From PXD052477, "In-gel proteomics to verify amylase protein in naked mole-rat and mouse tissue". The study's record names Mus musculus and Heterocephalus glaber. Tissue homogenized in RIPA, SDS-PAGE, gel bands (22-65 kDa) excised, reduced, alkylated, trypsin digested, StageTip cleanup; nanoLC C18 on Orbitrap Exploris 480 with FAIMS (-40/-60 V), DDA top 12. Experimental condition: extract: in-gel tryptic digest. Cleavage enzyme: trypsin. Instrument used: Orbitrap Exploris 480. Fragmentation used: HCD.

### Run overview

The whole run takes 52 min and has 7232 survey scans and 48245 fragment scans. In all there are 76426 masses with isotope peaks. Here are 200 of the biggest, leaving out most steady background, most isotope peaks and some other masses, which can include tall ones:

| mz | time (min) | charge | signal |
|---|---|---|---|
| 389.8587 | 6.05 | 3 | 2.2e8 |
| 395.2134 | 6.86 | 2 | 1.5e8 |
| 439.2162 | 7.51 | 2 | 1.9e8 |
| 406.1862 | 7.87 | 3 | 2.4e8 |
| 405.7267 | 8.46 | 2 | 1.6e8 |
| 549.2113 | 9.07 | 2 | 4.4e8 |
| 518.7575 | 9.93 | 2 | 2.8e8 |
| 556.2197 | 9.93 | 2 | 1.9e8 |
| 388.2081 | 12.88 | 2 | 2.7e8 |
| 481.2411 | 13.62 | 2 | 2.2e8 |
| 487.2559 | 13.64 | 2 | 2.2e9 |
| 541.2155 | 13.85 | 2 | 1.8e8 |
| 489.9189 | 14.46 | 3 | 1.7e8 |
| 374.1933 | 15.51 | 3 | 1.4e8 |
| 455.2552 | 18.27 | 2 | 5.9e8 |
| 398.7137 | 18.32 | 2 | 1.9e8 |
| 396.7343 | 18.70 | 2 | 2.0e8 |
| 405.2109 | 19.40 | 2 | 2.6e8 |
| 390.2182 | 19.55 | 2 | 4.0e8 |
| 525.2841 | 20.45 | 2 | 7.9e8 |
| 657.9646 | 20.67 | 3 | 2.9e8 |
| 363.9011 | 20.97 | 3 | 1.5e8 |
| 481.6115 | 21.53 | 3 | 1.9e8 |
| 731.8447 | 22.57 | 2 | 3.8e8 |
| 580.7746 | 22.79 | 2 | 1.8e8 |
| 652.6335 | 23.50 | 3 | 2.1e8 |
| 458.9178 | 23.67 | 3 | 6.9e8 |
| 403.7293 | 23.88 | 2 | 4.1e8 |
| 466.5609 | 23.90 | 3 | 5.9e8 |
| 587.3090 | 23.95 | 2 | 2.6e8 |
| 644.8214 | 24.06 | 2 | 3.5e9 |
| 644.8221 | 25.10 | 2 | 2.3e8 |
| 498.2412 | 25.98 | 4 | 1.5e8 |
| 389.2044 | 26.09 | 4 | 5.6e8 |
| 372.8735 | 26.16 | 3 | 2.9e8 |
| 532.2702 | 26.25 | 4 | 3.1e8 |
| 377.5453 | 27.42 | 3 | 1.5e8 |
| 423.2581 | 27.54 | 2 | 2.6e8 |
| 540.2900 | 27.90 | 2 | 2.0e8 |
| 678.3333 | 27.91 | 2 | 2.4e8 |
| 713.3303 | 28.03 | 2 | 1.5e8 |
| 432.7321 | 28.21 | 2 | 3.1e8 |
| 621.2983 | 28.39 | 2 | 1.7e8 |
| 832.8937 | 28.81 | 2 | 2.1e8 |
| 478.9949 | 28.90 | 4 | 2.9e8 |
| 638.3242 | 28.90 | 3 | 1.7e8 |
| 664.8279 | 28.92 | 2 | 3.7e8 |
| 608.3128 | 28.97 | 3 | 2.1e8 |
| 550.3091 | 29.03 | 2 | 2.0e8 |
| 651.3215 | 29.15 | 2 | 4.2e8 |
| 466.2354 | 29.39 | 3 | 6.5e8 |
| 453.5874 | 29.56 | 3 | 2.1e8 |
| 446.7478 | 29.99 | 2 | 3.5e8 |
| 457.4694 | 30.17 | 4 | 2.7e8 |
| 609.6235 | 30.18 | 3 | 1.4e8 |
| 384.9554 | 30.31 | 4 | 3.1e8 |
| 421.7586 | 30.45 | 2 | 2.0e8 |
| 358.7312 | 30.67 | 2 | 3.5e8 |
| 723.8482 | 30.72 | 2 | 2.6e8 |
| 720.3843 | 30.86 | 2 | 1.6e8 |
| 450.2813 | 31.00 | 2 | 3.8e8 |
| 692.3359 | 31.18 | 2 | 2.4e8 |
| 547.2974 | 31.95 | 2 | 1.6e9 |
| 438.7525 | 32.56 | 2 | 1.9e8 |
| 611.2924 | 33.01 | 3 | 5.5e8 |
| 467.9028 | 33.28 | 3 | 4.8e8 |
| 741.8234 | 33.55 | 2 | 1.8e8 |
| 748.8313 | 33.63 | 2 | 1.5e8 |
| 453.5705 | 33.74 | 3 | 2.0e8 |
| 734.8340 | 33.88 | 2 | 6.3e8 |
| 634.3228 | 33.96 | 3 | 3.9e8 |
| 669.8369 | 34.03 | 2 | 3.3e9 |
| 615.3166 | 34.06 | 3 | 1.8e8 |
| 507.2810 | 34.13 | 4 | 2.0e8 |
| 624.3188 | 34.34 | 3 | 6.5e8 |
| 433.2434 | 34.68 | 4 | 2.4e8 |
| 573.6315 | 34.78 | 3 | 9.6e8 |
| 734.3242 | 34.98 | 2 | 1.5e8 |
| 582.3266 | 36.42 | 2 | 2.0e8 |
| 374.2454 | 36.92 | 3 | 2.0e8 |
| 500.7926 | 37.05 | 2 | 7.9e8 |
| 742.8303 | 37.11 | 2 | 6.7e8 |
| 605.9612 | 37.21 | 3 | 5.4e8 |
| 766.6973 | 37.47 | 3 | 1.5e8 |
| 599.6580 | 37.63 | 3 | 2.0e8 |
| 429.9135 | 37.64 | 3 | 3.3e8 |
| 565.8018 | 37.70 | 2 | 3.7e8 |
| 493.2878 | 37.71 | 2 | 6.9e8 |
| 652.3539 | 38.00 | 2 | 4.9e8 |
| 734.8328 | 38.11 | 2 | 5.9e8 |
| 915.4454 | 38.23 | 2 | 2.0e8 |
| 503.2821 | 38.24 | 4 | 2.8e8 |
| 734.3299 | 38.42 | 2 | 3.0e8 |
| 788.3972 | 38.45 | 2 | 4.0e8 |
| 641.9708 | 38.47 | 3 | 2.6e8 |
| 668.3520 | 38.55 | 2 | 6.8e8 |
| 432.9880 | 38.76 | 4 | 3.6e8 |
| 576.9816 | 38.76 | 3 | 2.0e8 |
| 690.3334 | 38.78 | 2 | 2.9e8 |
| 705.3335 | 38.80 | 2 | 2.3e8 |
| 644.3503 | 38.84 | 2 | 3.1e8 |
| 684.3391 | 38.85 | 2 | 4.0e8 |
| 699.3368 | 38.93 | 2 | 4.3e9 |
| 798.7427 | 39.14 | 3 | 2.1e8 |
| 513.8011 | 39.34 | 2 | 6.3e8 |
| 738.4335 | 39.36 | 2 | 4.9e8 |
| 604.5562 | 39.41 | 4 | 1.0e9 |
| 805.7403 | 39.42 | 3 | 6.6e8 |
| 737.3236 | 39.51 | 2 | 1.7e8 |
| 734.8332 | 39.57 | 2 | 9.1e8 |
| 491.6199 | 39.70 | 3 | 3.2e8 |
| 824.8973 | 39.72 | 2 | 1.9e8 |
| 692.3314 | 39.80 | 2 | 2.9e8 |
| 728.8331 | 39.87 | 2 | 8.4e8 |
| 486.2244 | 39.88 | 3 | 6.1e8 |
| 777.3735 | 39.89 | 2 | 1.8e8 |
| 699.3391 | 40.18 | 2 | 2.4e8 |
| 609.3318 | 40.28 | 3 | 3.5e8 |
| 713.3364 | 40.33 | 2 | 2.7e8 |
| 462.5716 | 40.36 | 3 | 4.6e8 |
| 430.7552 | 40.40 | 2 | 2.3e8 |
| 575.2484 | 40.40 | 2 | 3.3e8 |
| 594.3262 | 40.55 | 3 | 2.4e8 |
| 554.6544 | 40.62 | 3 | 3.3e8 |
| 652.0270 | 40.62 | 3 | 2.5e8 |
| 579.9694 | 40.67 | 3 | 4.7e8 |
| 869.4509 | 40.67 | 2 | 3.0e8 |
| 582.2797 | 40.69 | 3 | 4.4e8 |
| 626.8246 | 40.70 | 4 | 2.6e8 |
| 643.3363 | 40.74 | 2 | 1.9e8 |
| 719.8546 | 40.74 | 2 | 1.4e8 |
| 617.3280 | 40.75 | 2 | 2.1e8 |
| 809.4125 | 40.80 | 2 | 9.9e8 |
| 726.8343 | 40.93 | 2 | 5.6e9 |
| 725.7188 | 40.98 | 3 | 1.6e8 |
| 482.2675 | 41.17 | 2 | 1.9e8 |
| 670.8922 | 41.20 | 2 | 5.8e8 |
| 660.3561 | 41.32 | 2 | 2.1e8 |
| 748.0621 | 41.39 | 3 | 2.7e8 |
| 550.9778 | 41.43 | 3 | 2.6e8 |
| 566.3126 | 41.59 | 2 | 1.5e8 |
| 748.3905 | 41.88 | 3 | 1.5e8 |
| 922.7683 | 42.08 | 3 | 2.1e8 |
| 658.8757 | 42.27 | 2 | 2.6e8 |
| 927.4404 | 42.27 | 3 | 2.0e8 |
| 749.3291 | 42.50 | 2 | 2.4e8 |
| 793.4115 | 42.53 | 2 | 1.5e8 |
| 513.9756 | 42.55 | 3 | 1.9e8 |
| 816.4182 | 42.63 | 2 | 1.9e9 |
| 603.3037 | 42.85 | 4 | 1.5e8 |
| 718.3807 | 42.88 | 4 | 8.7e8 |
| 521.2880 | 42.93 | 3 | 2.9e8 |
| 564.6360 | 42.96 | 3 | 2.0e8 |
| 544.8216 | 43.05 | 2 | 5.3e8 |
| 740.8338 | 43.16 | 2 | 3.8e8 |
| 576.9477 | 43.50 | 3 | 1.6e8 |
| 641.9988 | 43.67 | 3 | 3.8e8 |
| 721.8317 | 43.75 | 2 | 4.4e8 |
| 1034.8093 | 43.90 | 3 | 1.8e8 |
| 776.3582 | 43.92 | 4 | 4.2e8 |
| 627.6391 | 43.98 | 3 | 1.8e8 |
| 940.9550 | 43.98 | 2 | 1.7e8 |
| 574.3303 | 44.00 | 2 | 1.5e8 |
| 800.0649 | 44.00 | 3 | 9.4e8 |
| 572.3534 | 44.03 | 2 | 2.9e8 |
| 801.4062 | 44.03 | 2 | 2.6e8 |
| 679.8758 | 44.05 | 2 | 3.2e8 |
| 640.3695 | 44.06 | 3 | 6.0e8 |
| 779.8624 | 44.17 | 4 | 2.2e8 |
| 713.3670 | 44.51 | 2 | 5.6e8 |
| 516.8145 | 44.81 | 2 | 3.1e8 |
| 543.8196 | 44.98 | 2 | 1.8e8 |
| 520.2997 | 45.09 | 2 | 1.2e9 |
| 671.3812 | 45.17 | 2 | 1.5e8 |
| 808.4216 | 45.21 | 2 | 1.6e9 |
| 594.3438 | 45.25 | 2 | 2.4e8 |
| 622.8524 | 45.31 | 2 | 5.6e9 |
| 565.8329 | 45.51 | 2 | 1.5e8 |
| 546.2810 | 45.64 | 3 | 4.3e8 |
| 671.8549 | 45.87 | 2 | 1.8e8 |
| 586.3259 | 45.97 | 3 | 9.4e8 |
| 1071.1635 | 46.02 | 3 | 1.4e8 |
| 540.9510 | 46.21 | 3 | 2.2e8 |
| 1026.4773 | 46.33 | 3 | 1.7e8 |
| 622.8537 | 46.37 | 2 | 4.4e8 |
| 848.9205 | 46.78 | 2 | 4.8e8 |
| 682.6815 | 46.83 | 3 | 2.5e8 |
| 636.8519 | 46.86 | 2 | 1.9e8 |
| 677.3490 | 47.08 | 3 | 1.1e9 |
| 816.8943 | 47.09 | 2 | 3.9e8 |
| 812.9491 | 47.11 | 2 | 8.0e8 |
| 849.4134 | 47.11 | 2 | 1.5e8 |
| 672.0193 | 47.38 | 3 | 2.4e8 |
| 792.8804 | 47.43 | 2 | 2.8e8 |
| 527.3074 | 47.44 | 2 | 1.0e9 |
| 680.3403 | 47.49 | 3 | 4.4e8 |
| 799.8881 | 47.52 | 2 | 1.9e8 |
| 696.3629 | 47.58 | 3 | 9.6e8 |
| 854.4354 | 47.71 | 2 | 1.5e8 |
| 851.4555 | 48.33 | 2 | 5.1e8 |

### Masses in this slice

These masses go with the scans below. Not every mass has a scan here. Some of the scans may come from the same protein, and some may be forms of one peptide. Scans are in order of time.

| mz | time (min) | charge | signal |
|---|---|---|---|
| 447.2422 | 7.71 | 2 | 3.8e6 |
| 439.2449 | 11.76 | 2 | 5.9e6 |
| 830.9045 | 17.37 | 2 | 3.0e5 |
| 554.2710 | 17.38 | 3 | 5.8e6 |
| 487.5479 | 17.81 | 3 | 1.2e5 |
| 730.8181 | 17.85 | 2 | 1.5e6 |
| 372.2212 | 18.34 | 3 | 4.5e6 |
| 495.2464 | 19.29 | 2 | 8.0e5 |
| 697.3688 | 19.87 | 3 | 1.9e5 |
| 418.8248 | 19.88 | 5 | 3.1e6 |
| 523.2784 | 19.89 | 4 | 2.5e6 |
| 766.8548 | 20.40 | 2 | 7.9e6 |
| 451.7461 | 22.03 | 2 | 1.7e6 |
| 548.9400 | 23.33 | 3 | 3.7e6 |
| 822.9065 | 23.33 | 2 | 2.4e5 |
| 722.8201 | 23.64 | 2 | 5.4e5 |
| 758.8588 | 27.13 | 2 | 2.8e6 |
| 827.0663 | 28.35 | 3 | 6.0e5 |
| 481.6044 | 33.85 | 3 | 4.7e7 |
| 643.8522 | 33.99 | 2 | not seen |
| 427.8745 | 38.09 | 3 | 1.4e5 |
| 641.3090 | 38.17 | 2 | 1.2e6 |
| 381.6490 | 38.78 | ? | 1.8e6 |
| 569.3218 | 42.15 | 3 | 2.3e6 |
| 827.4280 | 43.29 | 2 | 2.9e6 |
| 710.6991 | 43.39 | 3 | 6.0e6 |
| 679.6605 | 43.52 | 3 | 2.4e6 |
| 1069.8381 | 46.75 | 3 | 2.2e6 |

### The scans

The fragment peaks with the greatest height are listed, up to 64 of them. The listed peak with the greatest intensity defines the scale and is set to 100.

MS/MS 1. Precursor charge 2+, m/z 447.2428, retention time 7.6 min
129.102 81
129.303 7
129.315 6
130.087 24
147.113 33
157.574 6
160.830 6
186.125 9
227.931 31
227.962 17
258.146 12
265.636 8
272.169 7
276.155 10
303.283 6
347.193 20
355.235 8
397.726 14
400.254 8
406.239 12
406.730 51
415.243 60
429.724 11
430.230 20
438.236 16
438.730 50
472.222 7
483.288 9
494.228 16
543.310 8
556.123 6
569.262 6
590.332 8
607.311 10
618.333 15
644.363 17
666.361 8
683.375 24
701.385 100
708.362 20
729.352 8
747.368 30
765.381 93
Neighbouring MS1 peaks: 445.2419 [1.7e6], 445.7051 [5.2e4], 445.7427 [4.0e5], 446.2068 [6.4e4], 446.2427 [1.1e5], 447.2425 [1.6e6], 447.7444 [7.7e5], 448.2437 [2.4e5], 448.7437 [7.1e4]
Fragment annotation: 147.113 is y1 | 276.155 is y2 | 347.193 is y3 | 494.228 is y4 | 607.311 is y5 | 708.362 is y6 | 765.381 is y7 | 186.125 is b2 | 400.254 is b4 | 618.333 is b6 | 747.368 is b7 | 129.102 is y1-18 | 130.087 is y1-17 | 258.146 is y2-18 | 430.230 is y4-64 | 543.310 is y5-64 | 644.363 is y6-64 | 701.385 is y7-64 | 265.636 is b5-17^2+ | 683.375 is b7-64 | 729.352 is b7-18 | 590.332 is a6 | 415.243 is parent-64^2+ | 438.236 is parent-18^2+ | 438.730 is parent-17^2+
ID: KGTIM[Oxidation]AEK - 0.99
Source protein: Coronin (Coro1a, G5BRC3, Heterocephalus glaber)

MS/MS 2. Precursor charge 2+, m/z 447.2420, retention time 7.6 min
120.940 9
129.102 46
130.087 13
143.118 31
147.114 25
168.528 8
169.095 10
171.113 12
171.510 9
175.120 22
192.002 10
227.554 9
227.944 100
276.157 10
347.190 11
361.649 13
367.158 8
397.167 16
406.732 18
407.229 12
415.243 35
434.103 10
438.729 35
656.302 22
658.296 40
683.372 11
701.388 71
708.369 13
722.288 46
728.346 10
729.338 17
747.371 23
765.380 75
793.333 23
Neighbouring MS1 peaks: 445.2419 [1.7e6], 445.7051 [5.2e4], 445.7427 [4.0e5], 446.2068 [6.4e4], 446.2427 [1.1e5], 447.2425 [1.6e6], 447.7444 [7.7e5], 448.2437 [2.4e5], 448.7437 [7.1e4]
Same precursor as scan 1 and at about the same time. Shared peaks include scan 1's b7, y1, y2, y3, y6 and y7.
Fragment annotation: 147.114 is y1 | 276.157 is y2 | 347.190 is y3 | 708.369 is y6 | 765.380 is y7 | 747.371 is b7 | 129.102 is y1-18 | 130.087 is y1-17 | 701.388 is y7-64 | 169.095 is b2-17 | 683.372 is b7-64 | 415.243 is parent-64^2+ | 438.729 is parent-17^2+
ID: KGTIM[Oxidation]AEK - 0.99
Source protein: Coronin (Coro1a, G5BRC3, Heterocephalus glaber)

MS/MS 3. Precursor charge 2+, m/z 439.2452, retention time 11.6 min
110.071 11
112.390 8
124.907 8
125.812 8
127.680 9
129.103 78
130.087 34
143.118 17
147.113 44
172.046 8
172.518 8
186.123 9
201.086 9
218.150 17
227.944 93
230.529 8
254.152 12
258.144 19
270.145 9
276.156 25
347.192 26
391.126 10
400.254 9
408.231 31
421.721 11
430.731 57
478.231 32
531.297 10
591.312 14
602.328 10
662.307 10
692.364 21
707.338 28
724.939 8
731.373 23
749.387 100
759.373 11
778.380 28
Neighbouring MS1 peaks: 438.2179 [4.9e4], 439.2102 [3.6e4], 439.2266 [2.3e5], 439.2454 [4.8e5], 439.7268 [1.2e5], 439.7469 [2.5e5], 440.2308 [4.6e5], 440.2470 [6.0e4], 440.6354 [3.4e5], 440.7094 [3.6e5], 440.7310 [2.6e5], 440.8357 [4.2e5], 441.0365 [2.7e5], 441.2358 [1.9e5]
Relative to scan 2, the neutral mass is about 15.99 Da lighter. The peaks in common include scan 2's y1, y2 and y3. Shifted by that mass: scan 2's b7 to 731.373, y6 to 692.364, y7 to 749.387.
Fragment annotation: 147.113 is y1 | 276.156 is y2 | 347.192 is y3 | 478.231 is y4 | 591.312 is y5 | 692.364 is y6 | 749.387 is y7 | 186.123 is b2 | 400.254 is b4 | 531.297 is b5 | 602.328 is b6 | 731.373 is b7 | 129.103 is y1-18 | 130.087 is y1-17 | 258.144 is y2-18 | 270.145 is b3-17 | 430.731 is parent-17^2+ | 201.086 is internal AE
ID: KGTIMAEK - 0.99
Source protein: Coronin (Coro1a, G5BRC3, Heterocephalus glaber)

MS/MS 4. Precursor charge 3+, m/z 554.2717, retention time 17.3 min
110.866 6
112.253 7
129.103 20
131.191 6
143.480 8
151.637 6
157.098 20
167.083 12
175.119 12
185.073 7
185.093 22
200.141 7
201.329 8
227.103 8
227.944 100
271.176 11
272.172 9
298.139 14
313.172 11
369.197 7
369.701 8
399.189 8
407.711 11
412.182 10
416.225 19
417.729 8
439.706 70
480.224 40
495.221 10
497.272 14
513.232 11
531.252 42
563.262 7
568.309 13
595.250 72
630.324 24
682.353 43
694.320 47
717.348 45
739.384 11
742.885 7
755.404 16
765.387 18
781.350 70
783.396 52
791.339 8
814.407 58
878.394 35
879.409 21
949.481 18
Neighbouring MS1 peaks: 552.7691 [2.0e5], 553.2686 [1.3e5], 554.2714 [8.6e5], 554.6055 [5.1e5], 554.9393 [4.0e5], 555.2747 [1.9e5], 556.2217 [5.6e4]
Fragment annotation: 175.119 is y1 | 480.224 is y4 | 595.250 is y5 | 694.320 is y6 | 781.350 is y7 | 439.706 is y8^2+ | 200.141 is b2 | 271.176 is b3 | 497.272 is b5 | 568.309 is b6 | 313.172 is b7^2+ | 682.353 is b8 | 783.396 is b9 | 416.225 is y4-64 | 531.252 is y5-64 | 630.324 is y6-64 | 717.348 is y7-64 | 814.407 is y8-64 | 765.387 is b9-18 | 949.481 is b11-18 | 755.404 is a9 | 157.098 is internal PS-28 | 167.083 is internal PS-18 | 185.093 is internal PS | 227.103 is internal PE | 298.139 is internal APE | 399.189 is internal PSVD | 412.182 is internal PEAGG | 513.232 is internal PEAGGT
ID: KAAPEAGGTPSVDAM[Oxidation]SR - 0.99
Source protein: Coronin (Coro1a, G5BRC3, Heterocephalus glaber)

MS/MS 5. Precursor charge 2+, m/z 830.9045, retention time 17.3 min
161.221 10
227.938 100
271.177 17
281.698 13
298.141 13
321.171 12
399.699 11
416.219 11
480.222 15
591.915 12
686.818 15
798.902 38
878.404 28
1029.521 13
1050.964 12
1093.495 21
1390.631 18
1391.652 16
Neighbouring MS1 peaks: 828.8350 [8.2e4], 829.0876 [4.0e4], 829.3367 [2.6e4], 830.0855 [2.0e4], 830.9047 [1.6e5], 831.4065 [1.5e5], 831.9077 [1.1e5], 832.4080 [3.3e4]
Fragment annotation: 480.222 is y4 | 878.404 is y8 | 1093.495 is y11 | 1390.631 is y14 | 271.177 is b3 | 686.818 is y14-18^2+ | 798.902 is parent-64^2+ | 298.141 is internal APE
ID: KAAPEAGGTPSVDAM[Oxidation]SR - 0.90
Source protein: Coronin (Coro1a, G5BRC3, Heterocephalus glaber)

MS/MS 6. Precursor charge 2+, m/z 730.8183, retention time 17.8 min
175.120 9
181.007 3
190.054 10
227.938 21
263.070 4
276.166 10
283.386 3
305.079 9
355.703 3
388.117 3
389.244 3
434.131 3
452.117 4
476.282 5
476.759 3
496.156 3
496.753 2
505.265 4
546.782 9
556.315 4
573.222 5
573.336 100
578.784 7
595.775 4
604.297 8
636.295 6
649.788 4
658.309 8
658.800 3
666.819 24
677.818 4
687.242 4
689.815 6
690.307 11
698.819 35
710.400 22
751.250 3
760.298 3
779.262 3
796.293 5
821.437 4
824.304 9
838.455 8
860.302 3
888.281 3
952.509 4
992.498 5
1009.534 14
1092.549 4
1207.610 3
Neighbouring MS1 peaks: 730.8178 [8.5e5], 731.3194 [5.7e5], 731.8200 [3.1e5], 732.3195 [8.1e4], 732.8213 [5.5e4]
Fragment annotation: 175.120 is y1 | 276.166 is y2 | 389.244 is y3 | 476.282 is y4 | 573.336 is y5 | 710.400 is y6 | 355.703 is y6^2+ | 838.455 is y7 | 952.509 is y8 | 476.759 is y8^2+ | 1009.534 is y9 | 505.265 is y9^2+ | 578.784 is y10^2+ | 636.295 is y11^2+ | 190.054 is b1 | 305.079 is b2 | 452.117 is b3 | 751.250 is b6 | 888.281 is b7 | 556.315 is y5-17 | 821.437 is y7-17 | 992.498 is y9-17 | 496.753 is y9-17^2+ | 546.782 is y10-64^2+ | 604.297 is y11-64^2+ | 388.117 is b3-64 | 687.242 is b6-64 | 824.304 is b7-64 | 860.302 is a7 | 698.819 is parent-64^2+ | 263.070 is internal DM[Oxidation]
ID: [Acetyl]-M[Oxidation]DM[Oxidation]GNQHPSITR - 0.99
Source protein: BAG family molecular chaperone regulator 5 (Bag5, A0AAX6NU52, Heterocephalus glaber)

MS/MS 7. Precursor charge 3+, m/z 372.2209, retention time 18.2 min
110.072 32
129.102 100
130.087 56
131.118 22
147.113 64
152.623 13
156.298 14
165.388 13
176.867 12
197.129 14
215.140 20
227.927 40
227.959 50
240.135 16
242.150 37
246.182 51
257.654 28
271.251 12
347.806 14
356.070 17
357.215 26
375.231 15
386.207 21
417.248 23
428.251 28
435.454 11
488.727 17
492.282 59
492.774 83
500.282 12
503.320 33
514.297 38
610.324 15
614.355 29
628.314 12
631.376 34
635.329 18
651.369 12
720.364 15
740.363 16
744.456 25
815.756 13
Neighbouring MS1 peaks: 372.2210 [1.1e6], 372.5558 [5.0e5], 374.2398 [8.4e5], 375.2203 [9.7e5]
Fragment annotation: 147.113 is y1 | 246.182 is y2 | 503.320 is y4 | 631.376 is y5 | 744.456 is y6 | 242.150 is b2 | 129.102 is y1-18 | 130.087 is y1-17 | 357.215 is y3-18 | 614.355 is y5-17 | 428.251 is y7-18^2+ | 492.282 is y8-18^2+ | 492.774 is y8-17^2+ | 386.207 is internal QKE
ID: LQEIQKEVK - 0.99
Source protein: BAG family molecular chaperone regulator 5 (Bag5, A0AAX6NU52, Heterocephalus glaber)

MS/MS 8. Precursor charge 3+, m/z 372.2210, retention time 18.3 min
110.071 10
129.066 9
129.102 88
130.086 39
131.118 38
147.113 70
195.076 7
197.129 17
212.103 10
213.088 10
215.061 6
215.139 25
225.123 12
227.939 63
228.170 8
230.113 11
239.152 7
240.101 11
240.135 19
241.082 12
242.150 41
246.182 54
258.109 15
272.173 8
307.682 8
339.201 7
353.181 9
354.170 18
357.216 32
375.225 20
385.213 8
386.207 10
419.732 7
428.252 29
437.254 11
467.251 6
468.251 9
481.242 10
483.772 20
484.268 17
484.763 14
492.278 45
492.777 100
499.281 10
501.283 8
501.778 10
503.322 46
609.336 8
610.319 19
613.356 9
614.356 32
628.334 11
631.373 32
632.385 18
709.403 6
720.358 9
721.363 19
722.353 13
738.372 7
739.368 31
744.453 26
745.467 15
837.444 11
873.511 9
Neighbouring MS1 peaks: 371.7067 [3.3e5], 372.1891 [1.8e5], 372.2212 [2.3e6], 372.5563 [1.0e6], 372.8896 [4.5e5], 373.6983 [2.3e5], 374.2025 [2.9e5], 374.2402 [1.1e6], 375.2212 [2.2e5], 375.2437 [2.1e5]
Same precursor as scan 7 and at about the same time. Shared peaks include scan 7's b2, y1, y2, y4, y5 and y6.
Fragment annotation: 147.113 is y1 | 246.182 is y2 | 375.225 is y3 | 503.322 is y4 | 631.373 is y5 | 744.453 is y6 | 873.511 is y7 | 437.254 is y7^2+ | 501.283 is y8^2+ | 242.150 is b2 | 484.268 is b4 | 129.102 is y1-18 | 130.086 is y1-17 | 228.170 is y2-18 | 357.216 is y3-18 | 613.356 is y5-18 | 614.356 is y5-17 | 307.682 is y5-17^2+ | 428.252 is y7-18^2+ | 492.278 is y8-18^2+ | 492.777 is y8-17^2+ | 225.123 is b2-17 | 353.181 is b3-18 | 354.170 is b3-17 | 467.251 is b4-17 | 230.113 is internal QE-28 | 258.109 is internal QE
ID: LQEIQKEVK - 0.99
Source protein: BAG family molecular chaperone regulator 5 (Bag5, A0AAX6NU52, Heterocephalus glaber)

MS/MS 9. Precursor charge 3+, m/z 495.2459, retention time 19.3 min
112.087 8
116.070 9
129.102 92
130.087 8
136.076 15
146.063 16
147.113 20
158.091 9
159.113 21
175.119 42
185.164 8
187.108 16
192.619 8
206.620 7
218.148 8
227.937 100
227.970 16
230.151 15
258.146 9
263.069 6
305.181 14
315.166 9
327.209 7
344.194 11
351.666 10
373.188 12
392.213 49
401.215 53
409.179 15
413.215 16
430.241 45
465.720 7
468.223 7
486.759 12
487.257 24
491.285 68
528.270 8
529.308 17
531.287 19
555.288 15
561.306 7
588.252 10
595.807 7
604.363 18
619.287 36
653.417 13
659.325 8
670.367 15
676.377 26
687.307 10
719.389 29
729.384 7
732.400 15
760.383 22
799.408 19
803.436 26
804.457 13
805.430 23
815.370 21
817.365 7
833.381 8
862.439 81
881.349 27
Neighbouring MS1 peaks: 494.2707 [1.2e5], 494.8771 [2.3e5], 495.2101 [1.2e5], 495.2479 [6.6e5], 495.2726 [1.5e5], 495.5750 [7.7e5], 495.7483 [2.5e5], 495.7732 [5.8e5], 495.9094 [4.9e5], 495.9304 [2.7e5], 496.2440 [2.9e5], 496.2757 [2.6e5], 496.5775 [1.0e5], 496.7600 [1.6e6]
Fragment annotation: none
ID: not identified

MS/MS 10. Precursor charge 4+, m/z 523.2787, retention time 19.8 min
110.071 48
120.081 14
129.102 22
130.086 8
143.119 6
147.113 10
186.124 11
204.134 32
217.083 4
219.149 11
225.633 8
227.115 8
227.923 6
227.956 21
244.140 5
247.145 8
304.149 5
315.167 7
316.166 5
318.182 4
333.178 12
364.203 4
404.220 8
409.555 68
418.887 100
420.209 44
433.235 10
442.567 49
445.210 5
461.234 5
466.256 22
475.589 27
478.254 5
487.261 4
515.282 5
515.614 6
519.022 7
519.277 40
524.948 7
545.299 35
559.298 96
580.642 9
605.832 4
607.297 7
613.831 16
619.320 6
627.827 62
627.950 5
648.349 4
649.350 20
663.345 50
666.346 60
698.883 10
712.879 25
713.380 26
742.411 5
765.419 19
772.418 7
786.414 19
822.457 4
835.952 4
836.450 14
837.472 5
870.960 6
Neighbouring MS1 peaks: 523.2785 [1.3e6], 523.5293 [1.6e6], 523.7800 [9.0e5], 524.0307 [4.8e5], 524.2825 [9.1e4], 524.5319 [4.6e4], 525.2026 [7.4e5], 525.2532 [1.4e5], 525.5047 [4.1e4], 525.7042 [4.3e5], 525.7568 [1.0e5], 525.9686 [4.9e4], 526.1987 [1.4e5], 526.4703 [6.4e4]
Fragment annotation: 147.113 is y1 | 204.134 is y2 | 333.178 is y3 | 420.209 is y4 | 519.277 is y5 | 666.346 is y6 | 765.419 is y7 | 836.450 is y8 | 487.261 is y9^2+ | 742.411 is y14^2+ | 244.140 is b2 | 478.254 is b4 | 607.297 is b5 | 304.149 is b5^2+ | 461.234 is b8^2+ | 559.298 is b10^2+ | 627.827 is b11^2+ | 418.887 is b11^3+ | 663.345 is b12^2+ | 442.567 is b12^3+ | 712.879 is b13^2+ | 475.589 is b13^3+ | 786.414 is b14^2+ | 835.952 is b15^2+ | 129.102 is y1-18 | 130.086 is y1-17 | 186.124 is y2-18 | 315.167 is y3-18 | 227.115 is b2-17 | 619.320 is b11-17^2+ | 870.960 is b16-17^2+ | 519.022 is parent-17^4+ | 217.083 is internal SE | 219.149 is internal VF-28 | 247.145 is internal VF | 318.182 is internal AVF | 110.071 is immonium H | 120.081 is immonium F | 713.380 is b13^2+ isotope
ID: SRPHEGTRPVHAVFVSEGK - 0.99
Source protein: Coronin (Coro1a, G5BRC3, Heterocephalus glaber)

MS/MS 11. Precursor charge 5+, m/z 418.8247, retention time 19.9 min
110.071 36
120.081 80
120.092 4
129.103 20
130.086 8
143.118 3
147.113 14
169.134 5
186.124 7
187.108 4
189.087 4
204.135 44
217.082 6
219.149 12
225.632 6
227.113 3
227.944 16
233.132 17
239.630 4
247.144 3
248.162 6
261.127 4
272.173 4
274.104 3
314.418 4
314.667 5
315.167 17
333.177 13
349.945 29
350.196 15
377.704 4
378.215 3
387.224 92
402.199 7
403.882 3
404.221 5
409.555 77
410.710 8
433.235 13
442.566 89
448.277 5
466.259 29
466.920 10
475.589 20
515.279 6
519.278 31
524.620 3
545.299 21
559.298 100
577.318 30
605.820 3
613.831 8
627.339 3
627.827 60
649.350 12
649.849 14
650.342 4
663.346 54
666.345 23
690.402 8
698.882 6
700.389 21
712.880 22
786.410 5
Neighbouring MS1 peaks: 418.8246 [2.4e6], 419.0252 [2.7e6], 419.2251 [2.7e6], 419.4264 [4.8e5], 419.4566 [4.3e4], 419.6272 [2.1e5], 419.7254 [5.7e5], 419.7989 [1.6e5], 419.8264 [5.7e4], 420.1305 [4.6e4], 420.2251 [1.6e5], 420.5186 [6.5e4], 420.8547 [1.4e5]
The same neutral mass as scan 10, in a different charge state and at about the same time. Recurring here: scan 10's b13^2+, b13^3+, b14^2+, y1, y2, y3, y5 and y6.
Fragment annotation: 147.113 is y1 | 204.135 is y2 | 333.177 is y3 | 519.278 is y5 | 666.345 is y6 | 239.630 is b4^2+ | 559.298 is b10^2+ | 627.827 is b11^2+ | 663.346 is b12^2+ | 442.566 is b12^3+ | 712.880 is b13^2+ | 475.589 is b13^3+ | 786.410 is b14^2+ | 129.103 is y1-18 | 130.086 is y1-17 | 186.124 is y2-18 | 187.108 is y2-17 | 315.167 is y3-18 | 402.199 is y4-18 | 227.113 is b2-17 | 189.087 is internal SE-28 | 217.082 is internal SE | 219.149 is internal VF-28 | 247.144 is internal VF | 274.104 is internal SEG | 110.071 is immonium H | 120.081 is immonium F
ID: SRPHEGTRPVHAVFVSEGK - 0.99
Source protein: Coronin (Coro1a, G5BRC3, Heterocephalus glaber)

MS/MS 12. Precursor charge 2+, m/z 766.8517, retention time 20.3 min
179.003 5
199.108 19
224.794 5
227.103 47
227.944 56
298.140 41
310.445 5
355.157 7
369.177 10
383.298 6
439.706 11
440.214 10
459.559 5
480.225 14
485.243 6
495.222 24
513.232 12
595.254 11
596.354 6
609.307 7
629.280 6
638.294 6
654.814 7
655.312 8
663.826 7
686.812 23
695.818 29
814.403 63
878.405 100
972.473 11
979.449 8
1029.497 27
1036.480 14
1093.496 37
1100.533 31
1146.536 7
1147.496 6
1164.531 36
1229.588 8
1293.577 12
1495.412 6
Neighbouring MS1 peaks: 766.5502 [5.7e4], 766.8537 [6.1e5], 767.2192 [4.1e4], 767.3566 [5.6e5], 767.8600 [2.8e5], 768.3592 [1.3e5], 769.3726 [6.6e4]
Compared with scan 4, the neutral mass is about 128.10 Da lighter. The peaks in common include scan 4's y4, y5 and y8^2+. Moved by the same mass: scan 4's b5 to 369.177 (b4 here), b6 to 440.214 (b5 here).
Fragment annotation: 480.225 is y4 | 595.254 is y5 | 878.405 is y8 | 439.706 is y8^2+ | 979.449 is y9 | 1036.480 is y10 | 1093.496 is y11 | 1164.531 is y12 | 1293.577 is y13 | 695.818 is y14^2+ | 369.177 is b4 | 440.214 is b5 | 655.312 is b8 | 814.403 is y8-64 | 972.473 is y10-64 | 1029.497 is y11-64 | 1100.533 is y12-64 | 686.812 is y14-18^2+ | 199.108 is internal TP | 227.103 is internal PE | 298.140 is internal APE | 513.232 is internal PEAGGT
ID: AAPEAGGTPSVDAM[Oxidation]SR - 0.90
Source protein: Coronin (Coro1a, G5BRC3, Heterocephalus glaber)

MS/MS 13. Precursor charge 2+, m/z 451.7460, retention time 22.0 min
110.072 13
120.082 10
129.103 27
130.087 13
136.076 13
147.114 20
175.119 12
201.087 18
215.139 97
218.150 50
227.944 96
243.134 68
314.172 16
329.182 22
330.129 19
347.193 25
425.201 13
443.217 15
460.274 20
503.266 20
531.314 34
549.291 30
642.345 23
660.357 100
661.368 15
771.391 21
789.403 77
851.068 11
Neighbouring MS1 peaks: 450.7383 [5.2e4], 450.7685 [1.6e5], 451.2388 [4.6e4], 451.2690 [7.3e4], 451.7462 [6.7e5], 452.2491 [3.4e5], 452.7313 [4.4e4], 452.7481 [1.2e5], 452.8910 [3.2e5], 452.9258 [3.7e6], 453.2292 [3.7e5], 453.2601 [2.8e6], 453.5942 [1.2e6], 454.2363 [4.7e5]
Fragment annotation: 147.114 is y1 | 218.150 is y2 | 347.193 is y3 | 460.274 is y4 | 531.314 is y5 | 660.357 is y6 | 789.403 is y7 | 243.134 is b2 | 443.217 is b4 | 129.103 is y1-18 | 130.087 is y1-17 | 329.182 is y3-18 | 642.345 is y6-18 | 771.391 is y7-18 | 425.201 is b4-18 | 215.139 is a2 | 201.087 is internal EA | 314.172 is internal EAL | 330.129 is internal EEA
ID: LEEALEAK - 0.99
Source protein: Coronin (Coro1a, G5BRC3, Heterocephalus glaber) (or a close relative)

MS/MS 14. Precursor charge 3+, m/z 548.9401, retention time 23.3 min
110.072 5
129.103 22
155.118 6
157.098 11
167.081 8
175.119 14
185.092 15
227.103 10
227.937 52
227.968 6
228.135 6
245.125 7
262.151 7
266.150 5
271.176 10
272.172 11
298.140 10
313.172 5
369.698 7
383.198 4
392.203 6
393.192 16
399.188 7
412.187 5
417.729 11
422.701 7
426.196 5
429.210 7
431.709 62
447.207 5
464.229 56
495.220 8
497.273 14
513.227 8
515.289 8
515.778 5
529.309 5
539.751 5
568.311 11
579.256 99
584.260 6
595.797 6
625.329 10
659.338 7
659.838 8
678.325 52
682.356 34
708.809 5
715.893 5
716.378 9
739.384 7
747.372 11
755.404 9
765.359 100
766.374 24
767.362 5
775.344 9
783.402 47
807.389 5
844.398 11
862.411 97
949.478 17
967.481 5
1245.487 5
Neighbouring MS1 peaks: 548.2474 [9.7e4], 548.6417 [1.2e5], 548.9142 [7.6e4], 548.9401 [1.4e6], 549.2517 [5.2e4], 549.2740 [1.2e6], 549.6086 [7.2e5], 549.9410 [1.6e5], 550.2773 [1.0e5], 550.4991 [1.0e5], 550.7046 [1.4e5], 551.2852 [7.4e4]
Relative to scan 4, the neutral mass is about 15.99 Da lighter. Shared peaks include that scan's b3, b5, b6, b7^2+, b8, b9 and y1. Moved by the same mass, divided by the ion's charge: scan 4's y4 to 464.229, y5 to 579.256, y6 to 678.325, y7 to 765.359, y8^2+ to 431.709.
Fragment annotation: 175.119 is y1 | 262.151 is y2 | 393.192 is y3 | 464.229 is y4 | 579.256 is y5 | 678.325 is y6 | 765.359 is y7 | 862.411 is y8 | 431.709 is y8^2+ | 271.176 is b3 | 497.273 is b5 | 568.311 is b6 | 625.329 is b7 | 313.172 is b7^2+ | 682.356 is b8 | 783.402 is b9 | 392.203 is b9^2+ | 967.481 is b11 | 245.125 is y2-17 | 447.207 is y4-17 | 844.398 is y8-18 | 422.701 is y8-18^2+ | 766.374 is b9-17 | 383.198 is b9-18^2+ | 949.478 is b11-18 | 755.404 is a9 | 157.098 is internal PS-28 | 167.081 is internal PS-18 | 185.092 is internal PS | 227.103 is internal PE | 298.140 is internal APE | 399.188 is internal PSVD | 412.187 is internal PEAGG
ID: KAAPEAGGTPSVDAMSR - 0.99
Source protein: Coronin (Coro1a, G5BRC3, Heterocephalus glaber)

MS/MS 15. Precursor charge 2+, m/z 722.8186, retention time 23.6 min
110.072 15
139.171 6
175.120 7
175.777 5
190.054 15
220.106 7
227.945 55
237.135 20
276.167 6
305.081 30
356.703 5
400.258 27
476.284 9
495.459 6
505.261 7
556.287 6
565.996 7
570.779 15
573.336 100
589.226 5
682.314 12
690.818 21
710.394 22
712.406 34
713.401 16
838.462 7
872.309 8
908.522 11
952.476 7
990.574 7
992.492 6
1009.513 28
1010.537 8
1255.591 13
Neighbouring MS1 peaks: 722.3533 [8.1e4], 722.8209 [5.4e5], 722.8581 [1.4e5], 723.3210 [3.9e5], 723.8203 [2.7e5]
Relative to scan 6, the neutral mass is about 16.00 Da lighter. The peaks in common include scan 6's y1, y2, y4, y5, y6, y7, y9 and y9^2+. Shifted by that mass, divided by the ion's charge: scan 6's y10^2+ to 570.779.
Fragment annotation: 175.120 is y1 | 276.167 is y2 | 476.284 is y4 | 573.336 is y5 | 710.394 is y6 | 838.462 is y7 | 1009.513 is y9 | 505.261 is y9^2+ | 570.779 is y10^2+ | 1255.591 is y11 | 190.054 is b1 | 305.081 is b2 | 872.309 is b7 | 992.492 is y9-17 | 690.818 is parent-64^2+ | 110.072 is immonium H
ID: [Acetyl]-M[Oxidation]DMGNQHPSITR - 0.99
Source protein: BAG family molecular chaperone regulator 5 (Bag5, A0AAX6NU52, Heterocephalus glaber)

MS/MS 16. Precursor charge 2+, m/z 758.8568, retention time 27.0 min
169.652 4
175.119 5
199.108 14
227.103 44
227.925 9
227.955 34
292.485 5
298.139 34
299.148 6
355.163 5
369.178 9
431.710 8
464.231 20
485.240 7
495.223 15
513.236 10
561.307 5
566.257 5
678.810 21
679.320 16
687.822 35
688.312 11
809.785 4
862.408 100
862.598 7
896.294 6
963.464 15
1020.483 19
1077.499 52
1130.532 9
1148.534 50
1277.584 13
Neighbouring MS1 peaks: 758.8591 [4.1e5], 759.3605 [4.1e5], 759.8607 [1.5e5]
Against scan 12, the neutral mass is about 15.99 Da lighter. Recurring here: scan 12's b4. Moved by the same mass, divided by the ion's charge: that scan's y4 to 464.231, y8 to 862.408, y8^2+ to 431.710, y9 to 963.464, y10 to 1020.483.
Fragment annotation: 175.119 is y1 | 464.231 is y4 | 862.408 is y8 | 431.710 is y8^2+ | 963.464 is y9 | 1020.483 is y10 | 1077.499 is y11 | 1148.534 is y12 | 1277.584 is y13 | 687.822 is y14^2+ | 369.178 is b4 | 1130.532 is y12-18 | 566.257 is y12-17^2+ | 678.810 is y14-18^2+ | 199.108 is internal TP | 227.103 is internal PE | 298.139 is internal APE | 355.163 is internal PEAG | 513.236 is internal PEAGGT
ID: AAPEAGGTPSVDAMSR - 0.99
Source protein: Coronin (Coro1a, G5BRC3, Heterocephalus glaber)

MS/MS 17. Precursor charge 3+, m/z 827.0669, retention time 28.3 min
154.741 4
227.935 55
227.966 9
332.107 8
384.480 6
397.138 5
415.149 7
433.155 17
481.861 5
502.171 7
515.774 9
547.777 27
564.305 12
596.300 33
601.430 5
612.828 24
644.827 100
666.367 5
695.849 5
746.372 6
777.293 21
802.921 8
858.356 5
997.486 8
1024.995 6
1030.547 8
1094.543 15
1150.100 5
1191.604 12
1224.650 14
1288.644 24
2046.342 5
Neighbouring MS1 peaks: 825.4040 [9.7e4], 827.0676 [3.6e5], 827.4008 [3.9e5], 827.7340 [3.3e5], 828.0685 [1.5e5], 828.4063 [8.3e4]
Fragment annotation: 666.367 is y5 | 997.486 is y8 | 1094.543 is y9 | 547.777 is y9^2+ | 1191.604 is y10 | 596.300 is y10^2+ | 1288.644 is y11 | 644.827 is y11^2+ | 332.107 is b3 | 433.155 is b4 | 777.293 is b7 | 1030.547 is y9-64 | 515.774 is y9-64^2+ | 564.305 is y10-64^2+ | 1224.650 is y11-64 | 612.828 is y11-64^2+ | 415.149 is b4-18 | 502.171 is b5-18 | 858.356 is b8-18
ID: [Acetyl]-SSDTSQEVITTPPPPSM[Oxidation]PHKER - 0.90
Source protein: Gamma-adducin (ADD3, A0A0P6J6D9, Heterocephalus glaber)

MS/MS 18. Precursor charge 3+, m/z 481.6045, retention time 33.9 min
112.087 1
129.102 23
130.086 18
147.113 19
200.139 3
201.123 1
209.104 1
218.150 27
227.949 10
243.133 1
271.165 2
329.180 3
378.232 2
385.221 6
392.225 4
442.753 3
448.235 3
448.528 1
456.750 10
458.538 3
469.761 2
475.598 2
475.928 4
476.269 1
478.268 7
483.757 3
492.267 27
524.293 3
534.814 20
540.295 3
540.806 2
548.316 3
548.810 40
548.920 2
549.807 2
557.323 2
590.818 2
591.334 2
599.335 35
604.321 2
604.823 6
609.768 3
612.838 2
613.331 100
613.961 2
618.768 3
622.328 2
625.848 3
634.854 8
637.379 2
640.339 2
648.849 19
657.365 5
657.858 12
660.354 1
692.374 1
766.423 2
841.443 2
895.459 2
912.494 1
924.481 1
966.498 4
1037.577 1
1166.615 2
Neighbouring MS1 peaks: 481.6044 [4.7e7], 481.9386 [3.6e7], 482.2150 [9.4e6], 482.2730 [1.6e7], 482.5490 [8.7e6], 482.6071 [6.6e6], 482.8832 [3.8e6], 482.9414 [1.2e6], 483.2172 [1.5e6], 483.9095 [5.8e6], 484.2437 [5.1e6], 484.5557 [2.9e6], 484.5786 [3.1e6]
Compared with scan 13, the neutral mass is about 540.31 Da heavier. Recurring here: that scan's y1, y2 and y6.
Fragment annotation: 147.113 is y1 | 218.150 is y2 | 660.354 is y6 | 385.221 is b3 | 271.165 is b4^2+ | 392.225 is b6^2+ | 912.494 is b7 | 456.750 is b7^2+ | 492.267 is b8^2+ | 548.810 is b9^2+ | 613.331 is b10^2+ | 648.849 is b11^2+ | 129.102 is y1-18 | 130.086 is y1-17 | 200.139 is y2-18 | 201.123 is y2-17 | 329.180 is y3-18 | 524.293 is b4-17 | 637.379 is b5-17 | 766.423 is b6-17 | 895.459 is b7-17 | 448.235 is b7-17^2+ | 966.498 is b8-17 | 483.757 is b8-17^2+ | 540.295 is b9-17^2+ | 604.321 is b10-18^2+ | 604.823 is b10-17^2+ | 640.339 is b11-17^2+ | 475.598 is parent-18^3+ | 475.928 is parent-17^3+ | 243.133 is internal LE | 112.087 is immonium R-17
ID: RLDRLEEALEAK - 0.99
Source protein: Coronin (Coro1a, G5BRC3, Heterocephalus glaber)

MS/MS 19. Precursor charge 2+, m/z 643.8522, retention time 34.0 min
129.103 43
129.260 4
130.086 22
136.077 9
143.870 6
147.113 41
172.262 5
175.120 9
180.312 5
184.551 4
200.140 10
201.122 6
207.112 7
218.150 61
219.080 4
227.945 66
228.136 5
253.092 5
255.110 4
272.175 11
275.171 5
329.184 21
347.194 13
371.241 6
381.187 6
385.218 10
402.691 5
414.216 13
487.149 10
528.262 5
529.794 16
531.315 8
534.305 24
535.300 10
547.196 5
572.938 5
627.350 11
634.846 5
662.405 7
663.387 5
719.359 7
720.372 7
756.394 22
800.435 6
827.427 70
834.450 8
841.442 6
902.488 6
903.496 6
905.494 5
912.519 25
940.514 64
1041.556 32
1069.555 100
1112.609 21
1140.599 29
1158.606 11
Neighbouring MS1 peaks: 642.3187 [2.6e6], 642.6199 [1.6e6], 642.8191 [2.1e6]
Compared with scan 18, the neutral mass is about 156.10 Da lighter. The peaks in common include scan 18's y1 and y2. Moved by the same mass, divided by the ion's charge: scan 18's b7 to 756.394 (b6 here), b8^2+ to 414.216 (b7^2+ here).
Fragment annotation: 147.113 is y1 | 218.150 is y2 | 347.194 is y3 | 531.315 is y5 | 902.488 is y8 | 529.794 is y9^2+ | 385.218 is b3 | 627.350 is b5 | 756.394 is b6 | 827.427 is b7 | 414.216 is b7^2+ | 940.514 is b8 | 1069.555 is b9 | 1140.599 is b10 | 129.103 is y1-18 | 130.086 is y1-17 | 200.140 is y2-18 | 329.184 is y3-18 | 1041.556 is y9-17 | 201.122 is a2 | 912.519 is a8 | 634.846 is parent-18^2+ | 903.496 is y8 isotope
ID: LDRLEEALEAK - 0.99
Source protein: Coronin (Coro1a, G5BRC3, Heterocephalus glaber)

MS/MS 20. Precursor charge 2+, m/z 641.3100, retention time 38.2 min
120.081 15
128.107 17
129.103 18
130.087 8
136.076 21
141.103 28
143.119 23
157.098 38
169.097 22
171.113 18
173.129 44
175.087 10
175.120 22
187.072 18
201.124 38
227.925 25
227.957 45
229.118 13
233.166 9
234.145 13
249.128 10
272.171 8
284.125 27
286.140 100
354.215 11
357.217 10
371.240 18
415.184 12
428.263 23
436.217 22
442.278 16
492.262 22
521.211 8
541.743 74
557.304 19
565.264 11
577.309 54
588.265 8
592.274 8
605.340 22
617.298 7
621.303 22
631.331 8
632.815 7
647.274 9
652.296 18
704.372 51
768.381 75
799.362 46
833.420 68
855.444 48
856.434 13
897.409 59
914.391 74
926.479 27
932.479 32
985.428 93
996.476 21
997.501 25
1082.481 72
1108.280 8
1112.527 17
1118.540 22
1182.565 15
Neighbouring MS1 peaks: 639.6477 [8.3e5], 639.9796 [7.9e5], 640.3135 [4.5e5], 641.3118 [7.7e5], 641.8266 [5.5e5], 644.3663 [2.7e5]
Fragment annotation: 175.120 is y1 | 492.262 is y4 | 621.303 is y5 | 768.381 is y6 | 897.409 is y7 | 996.476 is y8 | 1182.565 is y10 | 157.098 is b2 | 286.140 is b3 | 371.240 is y3-64 | 428.263 is y4-64 | 557.304 is y5-64 | 704.372 is y6-64 | 833.420 is y7-64 | 129.103 is a2 | 415.184 is internal GEVE | 120.081 is immonium F
ID: VGEVEFEGLM[Oxidation]R - 0.99
Source protein: Gamma-adducin (ADD3, A0A0P6J6D9, Heterocephalus glaber)

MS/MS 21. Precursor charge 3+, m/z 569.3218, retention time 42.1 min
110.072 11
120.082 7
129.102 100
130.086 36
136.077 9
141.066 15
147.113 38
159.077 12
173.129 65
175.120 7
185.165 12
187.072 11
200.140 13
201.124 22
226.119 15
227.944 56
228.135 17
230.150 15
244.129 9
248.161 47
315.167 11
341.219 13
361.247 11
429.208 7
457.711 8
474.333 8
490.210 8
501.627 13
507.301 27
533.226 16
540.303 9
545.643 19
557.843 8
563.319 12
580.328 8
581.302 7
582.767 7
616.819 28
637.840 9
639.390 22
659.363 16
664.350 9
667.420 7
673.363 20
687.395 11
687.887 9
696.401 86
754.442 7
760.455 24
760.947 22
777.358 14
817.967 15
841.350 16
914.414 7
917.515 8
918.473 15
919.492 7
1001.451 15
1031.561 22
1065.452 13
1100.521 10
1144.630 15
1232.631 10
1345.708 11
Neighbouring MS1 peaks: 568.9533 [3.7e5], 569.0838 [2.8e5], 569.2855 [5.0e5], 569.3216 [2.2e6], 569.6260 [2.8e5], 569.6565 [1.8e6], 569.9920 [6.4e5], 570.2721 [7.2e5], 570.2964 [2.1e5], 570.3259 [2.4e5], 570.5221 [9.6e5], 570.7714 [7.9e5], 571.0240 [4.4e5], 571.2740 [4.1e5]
Fragment annotation: 147.113 is y1 | 248.161 is y2 | 361.247 is y3 | 474.333 is y4 | 557.843 is y9^2+ | 696.401 is y11^2+ | 760.455 is y12^2+ | 507.301 is y12^3+ | 817.967 is y13^2+ | 545.643 is y13^3+ | 187.072 is b2 | 315.167 is b3 | 429.208 is b4 | 1232.631 is b10 | 616.819 is b10^2+ | 1345.708 is b11 | 673.363 is b11^2+ | 129.102 is y1-18 | 130.086 is y1-17 | 230.150 is y2-18 | 687.395 is y11-18^2+ | 687.887 is y11-17^2+ | 664.350 is b11-18^2+ | 159.077 is a2 | 563.319 is parent-18^3+ | 136.077 is immonium Y
ID: ADKNYIRLEELLTK - 0.99
Source protein: BAG family molecular chaperone regulator 5 (Bag5, A0AAX6NU52, Heterocephalus glaber)

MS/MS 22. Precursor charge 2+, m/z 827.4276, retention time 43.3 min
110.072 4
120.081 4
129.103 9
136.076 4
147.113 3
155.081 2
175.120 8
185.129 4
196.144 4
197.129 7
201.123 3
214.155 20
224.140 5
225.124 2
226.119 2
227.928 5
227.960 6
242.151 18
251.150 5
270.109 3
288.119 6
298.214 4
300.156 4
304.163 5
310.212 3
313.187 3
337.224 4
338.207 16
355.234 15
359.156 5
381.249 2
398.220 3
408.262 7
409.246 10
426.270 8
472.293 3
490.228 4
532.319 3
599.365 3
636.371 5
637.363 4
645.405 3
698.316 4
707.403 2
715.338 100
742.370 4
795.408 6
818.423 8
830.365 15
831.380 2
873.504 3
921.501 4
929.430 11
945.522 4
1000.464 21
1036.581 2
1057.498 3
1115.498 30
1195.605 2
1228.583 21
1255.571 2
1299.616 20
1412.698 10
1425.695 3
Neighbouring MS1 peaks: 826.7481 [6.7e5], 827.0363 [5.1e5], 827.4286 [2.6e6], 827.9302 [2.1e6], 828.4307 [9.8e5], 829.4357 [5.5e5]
Fragment annotation: 175.120 is y1 | 304.163 is y2 | 490.228 is y4 | 715.338 is y6 | 830.365 is y7 | 929.430 is y8 | 1000.464 is y9 | 1115.498 is y10 | 1228.583 is y11 | 1299.616 is y12 | 1412.698 is y13 | 242.151 is b2 | 355.234 is b3 | 426.270 is b4 | 1036.581 is b10 | 698.316 is y6-17 | 224.140 is b2-18 | 225.124 is b2-17 | 337.224 is b3-18 | 338.207 is b3-17 | 408.262 is b4-18 | 409.246 is b4-17 | 636.371 is b6-18 | 637.363 is b6-17 | 707.403 is b7-18 | 921.501 is b9-18 | 214.155 is a2 | 818.423 is parent-18^2+ | 185.129 is internal LA | 226.119 is internal PQ | 298.214 is internal LLA | 300.156 is internal ALD
ID: QLLALDAVDPQGEER - 0.99
Source protein: BAG family molecular chaperone regulator 5 (Bag5, A0AAX6NU52, Heterocephalus glaber)

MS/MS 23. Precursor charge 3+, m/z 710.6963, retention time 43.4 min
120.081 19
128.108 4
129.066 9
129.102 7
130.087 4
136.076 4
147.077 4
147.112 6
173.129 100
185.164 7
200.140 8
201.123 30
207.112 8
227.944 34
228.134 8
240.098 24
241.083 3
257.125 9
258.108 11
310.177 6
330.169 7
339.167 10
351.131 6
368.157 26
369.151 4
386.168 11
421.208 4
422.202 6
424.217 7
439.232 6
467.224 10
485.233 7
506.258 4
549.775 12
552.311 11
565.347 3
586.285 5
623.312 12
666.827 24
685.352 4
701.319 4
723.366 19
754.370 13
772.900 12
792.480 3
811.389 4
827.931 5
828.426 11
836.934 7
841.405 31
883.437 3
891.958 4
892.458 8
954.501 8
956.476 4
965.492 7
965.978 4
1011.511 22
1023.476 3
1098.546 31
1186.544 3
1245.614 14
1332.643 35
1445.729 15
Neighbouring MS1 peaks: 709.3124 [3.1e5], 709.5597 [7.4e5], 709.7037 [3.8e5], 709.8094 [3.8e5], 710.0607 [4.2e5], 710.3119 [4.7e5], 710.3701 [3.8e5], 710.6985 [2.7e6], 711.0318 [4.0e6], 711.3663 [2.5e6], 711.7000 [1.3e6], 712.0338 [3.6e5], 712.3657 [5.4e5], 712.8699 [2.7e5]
Fragment annotation: 147.112 is y1 | 310.177 is y2 | 424.217 is y3 | 552.311 is y4 | 754.370 is y6 | 841.405 is y7 | 421.208 is y7^2+ | 954.501 is y8 | 1011.511 is y9 | 506.258 is y9^2+ | 1098.546 is y10 | 549.775 is y10^2+ | 1245.614 is y11 | 623.312 is y11^2+ | 1332.643 is y12 | 666.827 is y12^2+ | 1445.729 is y13 | 723.366 is y13^2+ | 772.900 is y14^2+ | 836.934 is y15^2+ | 965.492 is y17^2+ | 201.123 is b2 | 330.169 is b3 | 586.285 is b5 | 685.352 is b6 | 129.102 is y1-18 | 130.087 is y1-17 | 147.077 is y2-17^2+ | 827.931 is y15-18^2+ | 828.426 is y15-17^2+ | 891.958 is y16-18^2+ | 892.458 is y16-17^2+ | 956.476 is y17-18^2+ | 173.129 is a2 | 200.140 is internal QV-28 | 228.134 is internal QV | 240.098 is internal EQ-18 | 257.125 is internal QQ | 258.108 is internal EQ | 368.157 is internal EQQ-18 | 386.168 is internal EQQ | 485.233 is internal EQQV | 120.081 is immonium F | 136.076 is immonium Y
ID: SIEQQVISFSGLSSDKNYK - 0.99
Source protein: BAG family molecular chaperone regulator 5 (Bag5, A0AAX6NU52, Heterocephalus glaber)

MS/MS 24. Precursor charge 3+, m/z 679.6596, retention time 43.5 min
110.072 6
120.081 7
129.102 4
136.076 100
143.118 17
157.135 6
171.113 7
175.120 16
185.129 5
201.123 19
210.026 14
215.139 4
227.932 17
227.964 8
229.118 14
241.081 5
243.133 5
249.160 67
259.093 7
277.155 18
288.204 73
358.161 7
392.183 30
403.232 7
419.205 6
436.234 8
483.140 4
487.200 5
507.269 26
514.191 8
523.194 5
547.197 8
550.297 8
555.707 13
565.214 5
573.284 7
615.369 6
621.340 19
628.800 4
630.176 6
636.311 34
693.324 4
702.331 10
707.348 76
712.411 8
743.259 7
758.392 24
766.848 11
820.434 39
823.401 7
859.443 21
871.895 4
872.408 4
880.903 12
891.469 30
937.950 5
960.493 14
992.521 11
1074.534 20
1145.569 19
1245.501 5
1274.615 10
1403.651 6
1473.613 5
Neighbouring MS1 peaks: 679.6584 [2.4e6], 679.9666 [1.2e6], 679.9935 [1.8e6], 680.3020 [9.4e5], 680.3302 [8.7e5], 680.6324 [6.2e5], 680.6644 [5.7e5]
Fragment annotation: 175.120 is y1 | 288.204 is y2 | 403.232 is y3 | 550.297 is y4 | 621.340 is y5 | 758.392 is y6 | 859.443 is y7 | 960.493 is y8 | 1074.534 is y9 | 1145.569 is y10 | 573.284 is y10^2+ | 1274.615 is y11 | 1403.651 is y12 | 702.331 is y12^2+ | 766.848 is y13^2+ | 823.401 is y14^2+ | 880.903 is y15^2+ | 277.155 is b2 | 392.183 is b3 | 628.800 is y11-18^2+ | 693.324 is y12-18^2+ | 871.895 is y15-18^2+ | 872.408 is y15-17^2+ | 249.160 is a2 | 201.123 is internal LD-28 | 215.139 is internal LE-28 | 229.118 is internal LD | 241.081 is internal EE-18 | 243.133 is internal LE | 259.093 is internal EE | 358.161 is internal DLE | 110.072 is immonium H | 120.081 is immonium F | 136.076 is immonium Y
ID: YLDLEEEANTTHAFDLR - 0.99
Source protein: BAG family molecular chaperone regulator 5 (Bag5, A0AAX6NU52, Heterocephalus glaber)

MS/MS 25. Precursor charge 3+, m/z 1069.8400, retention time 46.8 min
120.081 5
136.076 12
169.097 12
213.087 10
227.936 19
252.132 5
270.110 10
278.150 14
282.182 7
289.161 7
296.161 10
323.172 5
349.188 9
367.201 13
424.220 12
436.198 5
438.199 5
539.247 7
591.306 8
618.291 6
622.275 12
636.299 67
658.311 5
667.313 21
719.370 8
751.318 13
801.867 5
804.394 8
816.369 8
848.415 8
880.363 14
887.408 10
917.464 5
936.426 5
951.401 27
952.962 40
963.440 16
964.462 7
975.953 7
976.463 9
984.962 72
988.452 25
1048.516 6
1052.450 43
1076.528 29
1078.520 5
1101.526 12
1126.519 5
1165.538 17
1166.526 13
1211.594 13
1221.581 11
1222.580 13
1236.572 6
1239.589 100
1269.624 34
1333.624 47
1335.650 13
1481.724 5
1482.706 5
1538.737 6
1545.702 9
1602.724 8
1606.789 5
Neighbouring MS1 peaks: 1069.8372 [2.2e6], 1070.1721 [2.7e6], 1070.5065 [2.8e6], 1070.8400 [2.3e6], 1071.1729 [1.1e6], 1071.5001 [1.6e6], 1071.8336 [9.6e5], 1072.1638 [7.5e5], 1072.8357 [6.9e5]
Fragment annotation: 289.161 is y3 | 436.198 is y4 | 622.275 is y5 | 751.318 is y6 | 880.363 is y7 | 951.401 is y8 | 1052.450 is y9 | 1165.538 is y10 | 1236.572 is y11 | 1333.624 is y12 | 667.313 is y12^2+ | 1545.702 is y14 | 1602.724 is y15 | 801.867 is y15^2+ | 936.426 is y18^2+ | 984.962 is y19^2+ | 591.306 is b5 | 296.161 is b5^2+ | 719.370 is b6 | 848.415 is b7 | 963.440 is b8 | 1076.528 is b9 | 1239.589 is b10 | 1078.520 is b20^2+ | 816.369 is y7-64 | 988.452 is y9-64 | 1101.526 is y10-64 | 1269.624 is y12-64 | 658.311 is y12-18^2+ | 952.962 is y19-64^2+ | 975.953 is y19-18^2+ | 1221.581 is b10-18 | 1222.580 is b10-17 | 1211.594 is a10 | 169.097 is internal PA | 213.087 is internal PD | 270.110 is internal GPD | 282.182 is internal PAL | 424.220 is internal PPTAG | 539.247 is internal PTAGPD | 120.081 is immonium F | 136.076 is immonium Y | 976.463 is y19-18^2+ isotope
ID: KSDLFQEDLYPPTAGPDPALTAEEWM[Oxidation]GGR - 0.99
Source protein: Coronin (Coro1a, G5BRC3, Heterocephalus glaber)

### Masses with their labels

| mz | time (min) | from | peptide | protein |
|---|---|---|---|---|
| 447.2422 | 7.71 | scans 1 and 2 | KGTIM[Oxidation]AEK | Coro1a |
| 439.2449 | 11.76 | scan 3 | KGTIMAEK | Coro1a |
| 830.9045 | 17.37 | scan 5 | KAAPEAGGTPSVDAM[Oxidation]SR | Coro1a |
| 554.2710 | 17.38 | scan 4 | KAAPEAGGTPSVDAM[Oxidation]SR | Coro1a |
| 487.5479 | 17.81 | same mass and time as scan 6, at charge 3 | [Acetyl]-M[Oxidation]DM[Oxidation]GNQHPSITR | Bag5 |
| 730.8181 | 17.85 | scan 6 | [Acetyl]-M[Oxidation]DM[Oxidation]GNQHPSITR | Bag5 |
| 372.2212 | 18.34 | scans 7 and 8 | LQEIQKEVK | Bag5 |
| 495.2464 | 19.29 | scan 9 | unknown | - |
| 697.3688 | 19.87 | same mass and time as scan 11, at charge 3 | SRPHEGTRPVHAVFVSEGK | Coro1a |
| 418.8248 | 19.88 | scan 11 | SRPHEGTRPVHAVFVSEGK | Coro1a |
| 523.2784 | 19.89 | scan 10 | SRPHEGTRPVHAVFVSEGK | Coro1a |
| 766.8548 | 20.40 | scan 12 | AAPEAGGTPSVDAM[Oxidation]SR | Coro1a |
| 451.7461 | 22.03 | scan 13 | LEEALEAK | Coro1a (or a close relative) |
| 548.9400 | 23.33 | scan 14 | KAAPEAGGTPSVDAMSR | Coro1a |
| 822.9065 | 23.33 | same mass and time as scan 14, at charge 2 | KAAPEAGGTPSVDAMSR | Coro1a |
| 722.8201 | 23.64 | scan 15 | [Acetyl]-M[Oxidation]DMGNQHPSITR | Bag5 |
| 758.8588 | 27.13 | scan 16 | AAPEAGGTPSVDAMSR | Coro1a |
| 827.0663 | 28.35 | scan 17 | [Acetyl]-SSDTSQEVITTPPPPSM[Oxidation]PHKER | ADD3 |
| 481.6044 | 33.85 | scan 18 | RLDRLEEALEAK | Coro1a |
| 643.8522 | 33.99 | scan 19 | LDRLEEALEAK | Coro1a |
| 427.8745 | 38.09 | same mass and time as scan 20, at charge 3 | VGEVEFEGLM[Oxidation]R | ADD3 |
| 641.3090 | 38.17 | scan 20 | VGEVEFEGLM[Oxidation]R | ADD3 |
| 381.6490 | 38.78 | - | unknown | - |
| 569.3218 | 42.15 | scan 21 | ADKNYIRLEELLTK | Bag5 |
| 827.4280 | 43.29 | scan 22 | QLLALDAVDPQGEER | Bag5 |
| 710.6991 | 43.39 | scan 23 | SIEQQVISFSGLSSDKNYK | Bag5 |
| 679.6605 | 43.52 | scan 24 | YLDLEEEANTTHAFDLR | Bag5 |
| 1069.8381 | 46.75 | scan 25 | KSDLFQEDLYPPTAGPDPALTAEEWM[Oxidation]GGR | Coro1a |

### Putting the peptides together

- Scans 1, 2, 3, 4, 5, 10, 11, 12, 13, 14, 16, 18, 19 and 25: 8 peptides of Coronin (Coro1a, G5BRC3, Heterocephalus glaber). These scans cover residues 207-233, 355-383, 416-432 and 450-461 of its 461 residues. 1 of the peptides could also come from a close relative.
- Scans 6, 7, 8, 15, 21, 22, 23 and 24: 6 peptides of BAG family molecular chaperone regulator 5 (Bag5, A0AAX6NU52, Heterocephalus glaber). These scans cover residues 1-40, 255-271 and 391-419 of its 447 residues.
- Scans 17 and 20: 2 peptides of Gamma-adducin (ADD3, A0A0P6J6D9, Heterocephalus glaber). These scans cover residues 2-23 and 366-376 of its 706 residues.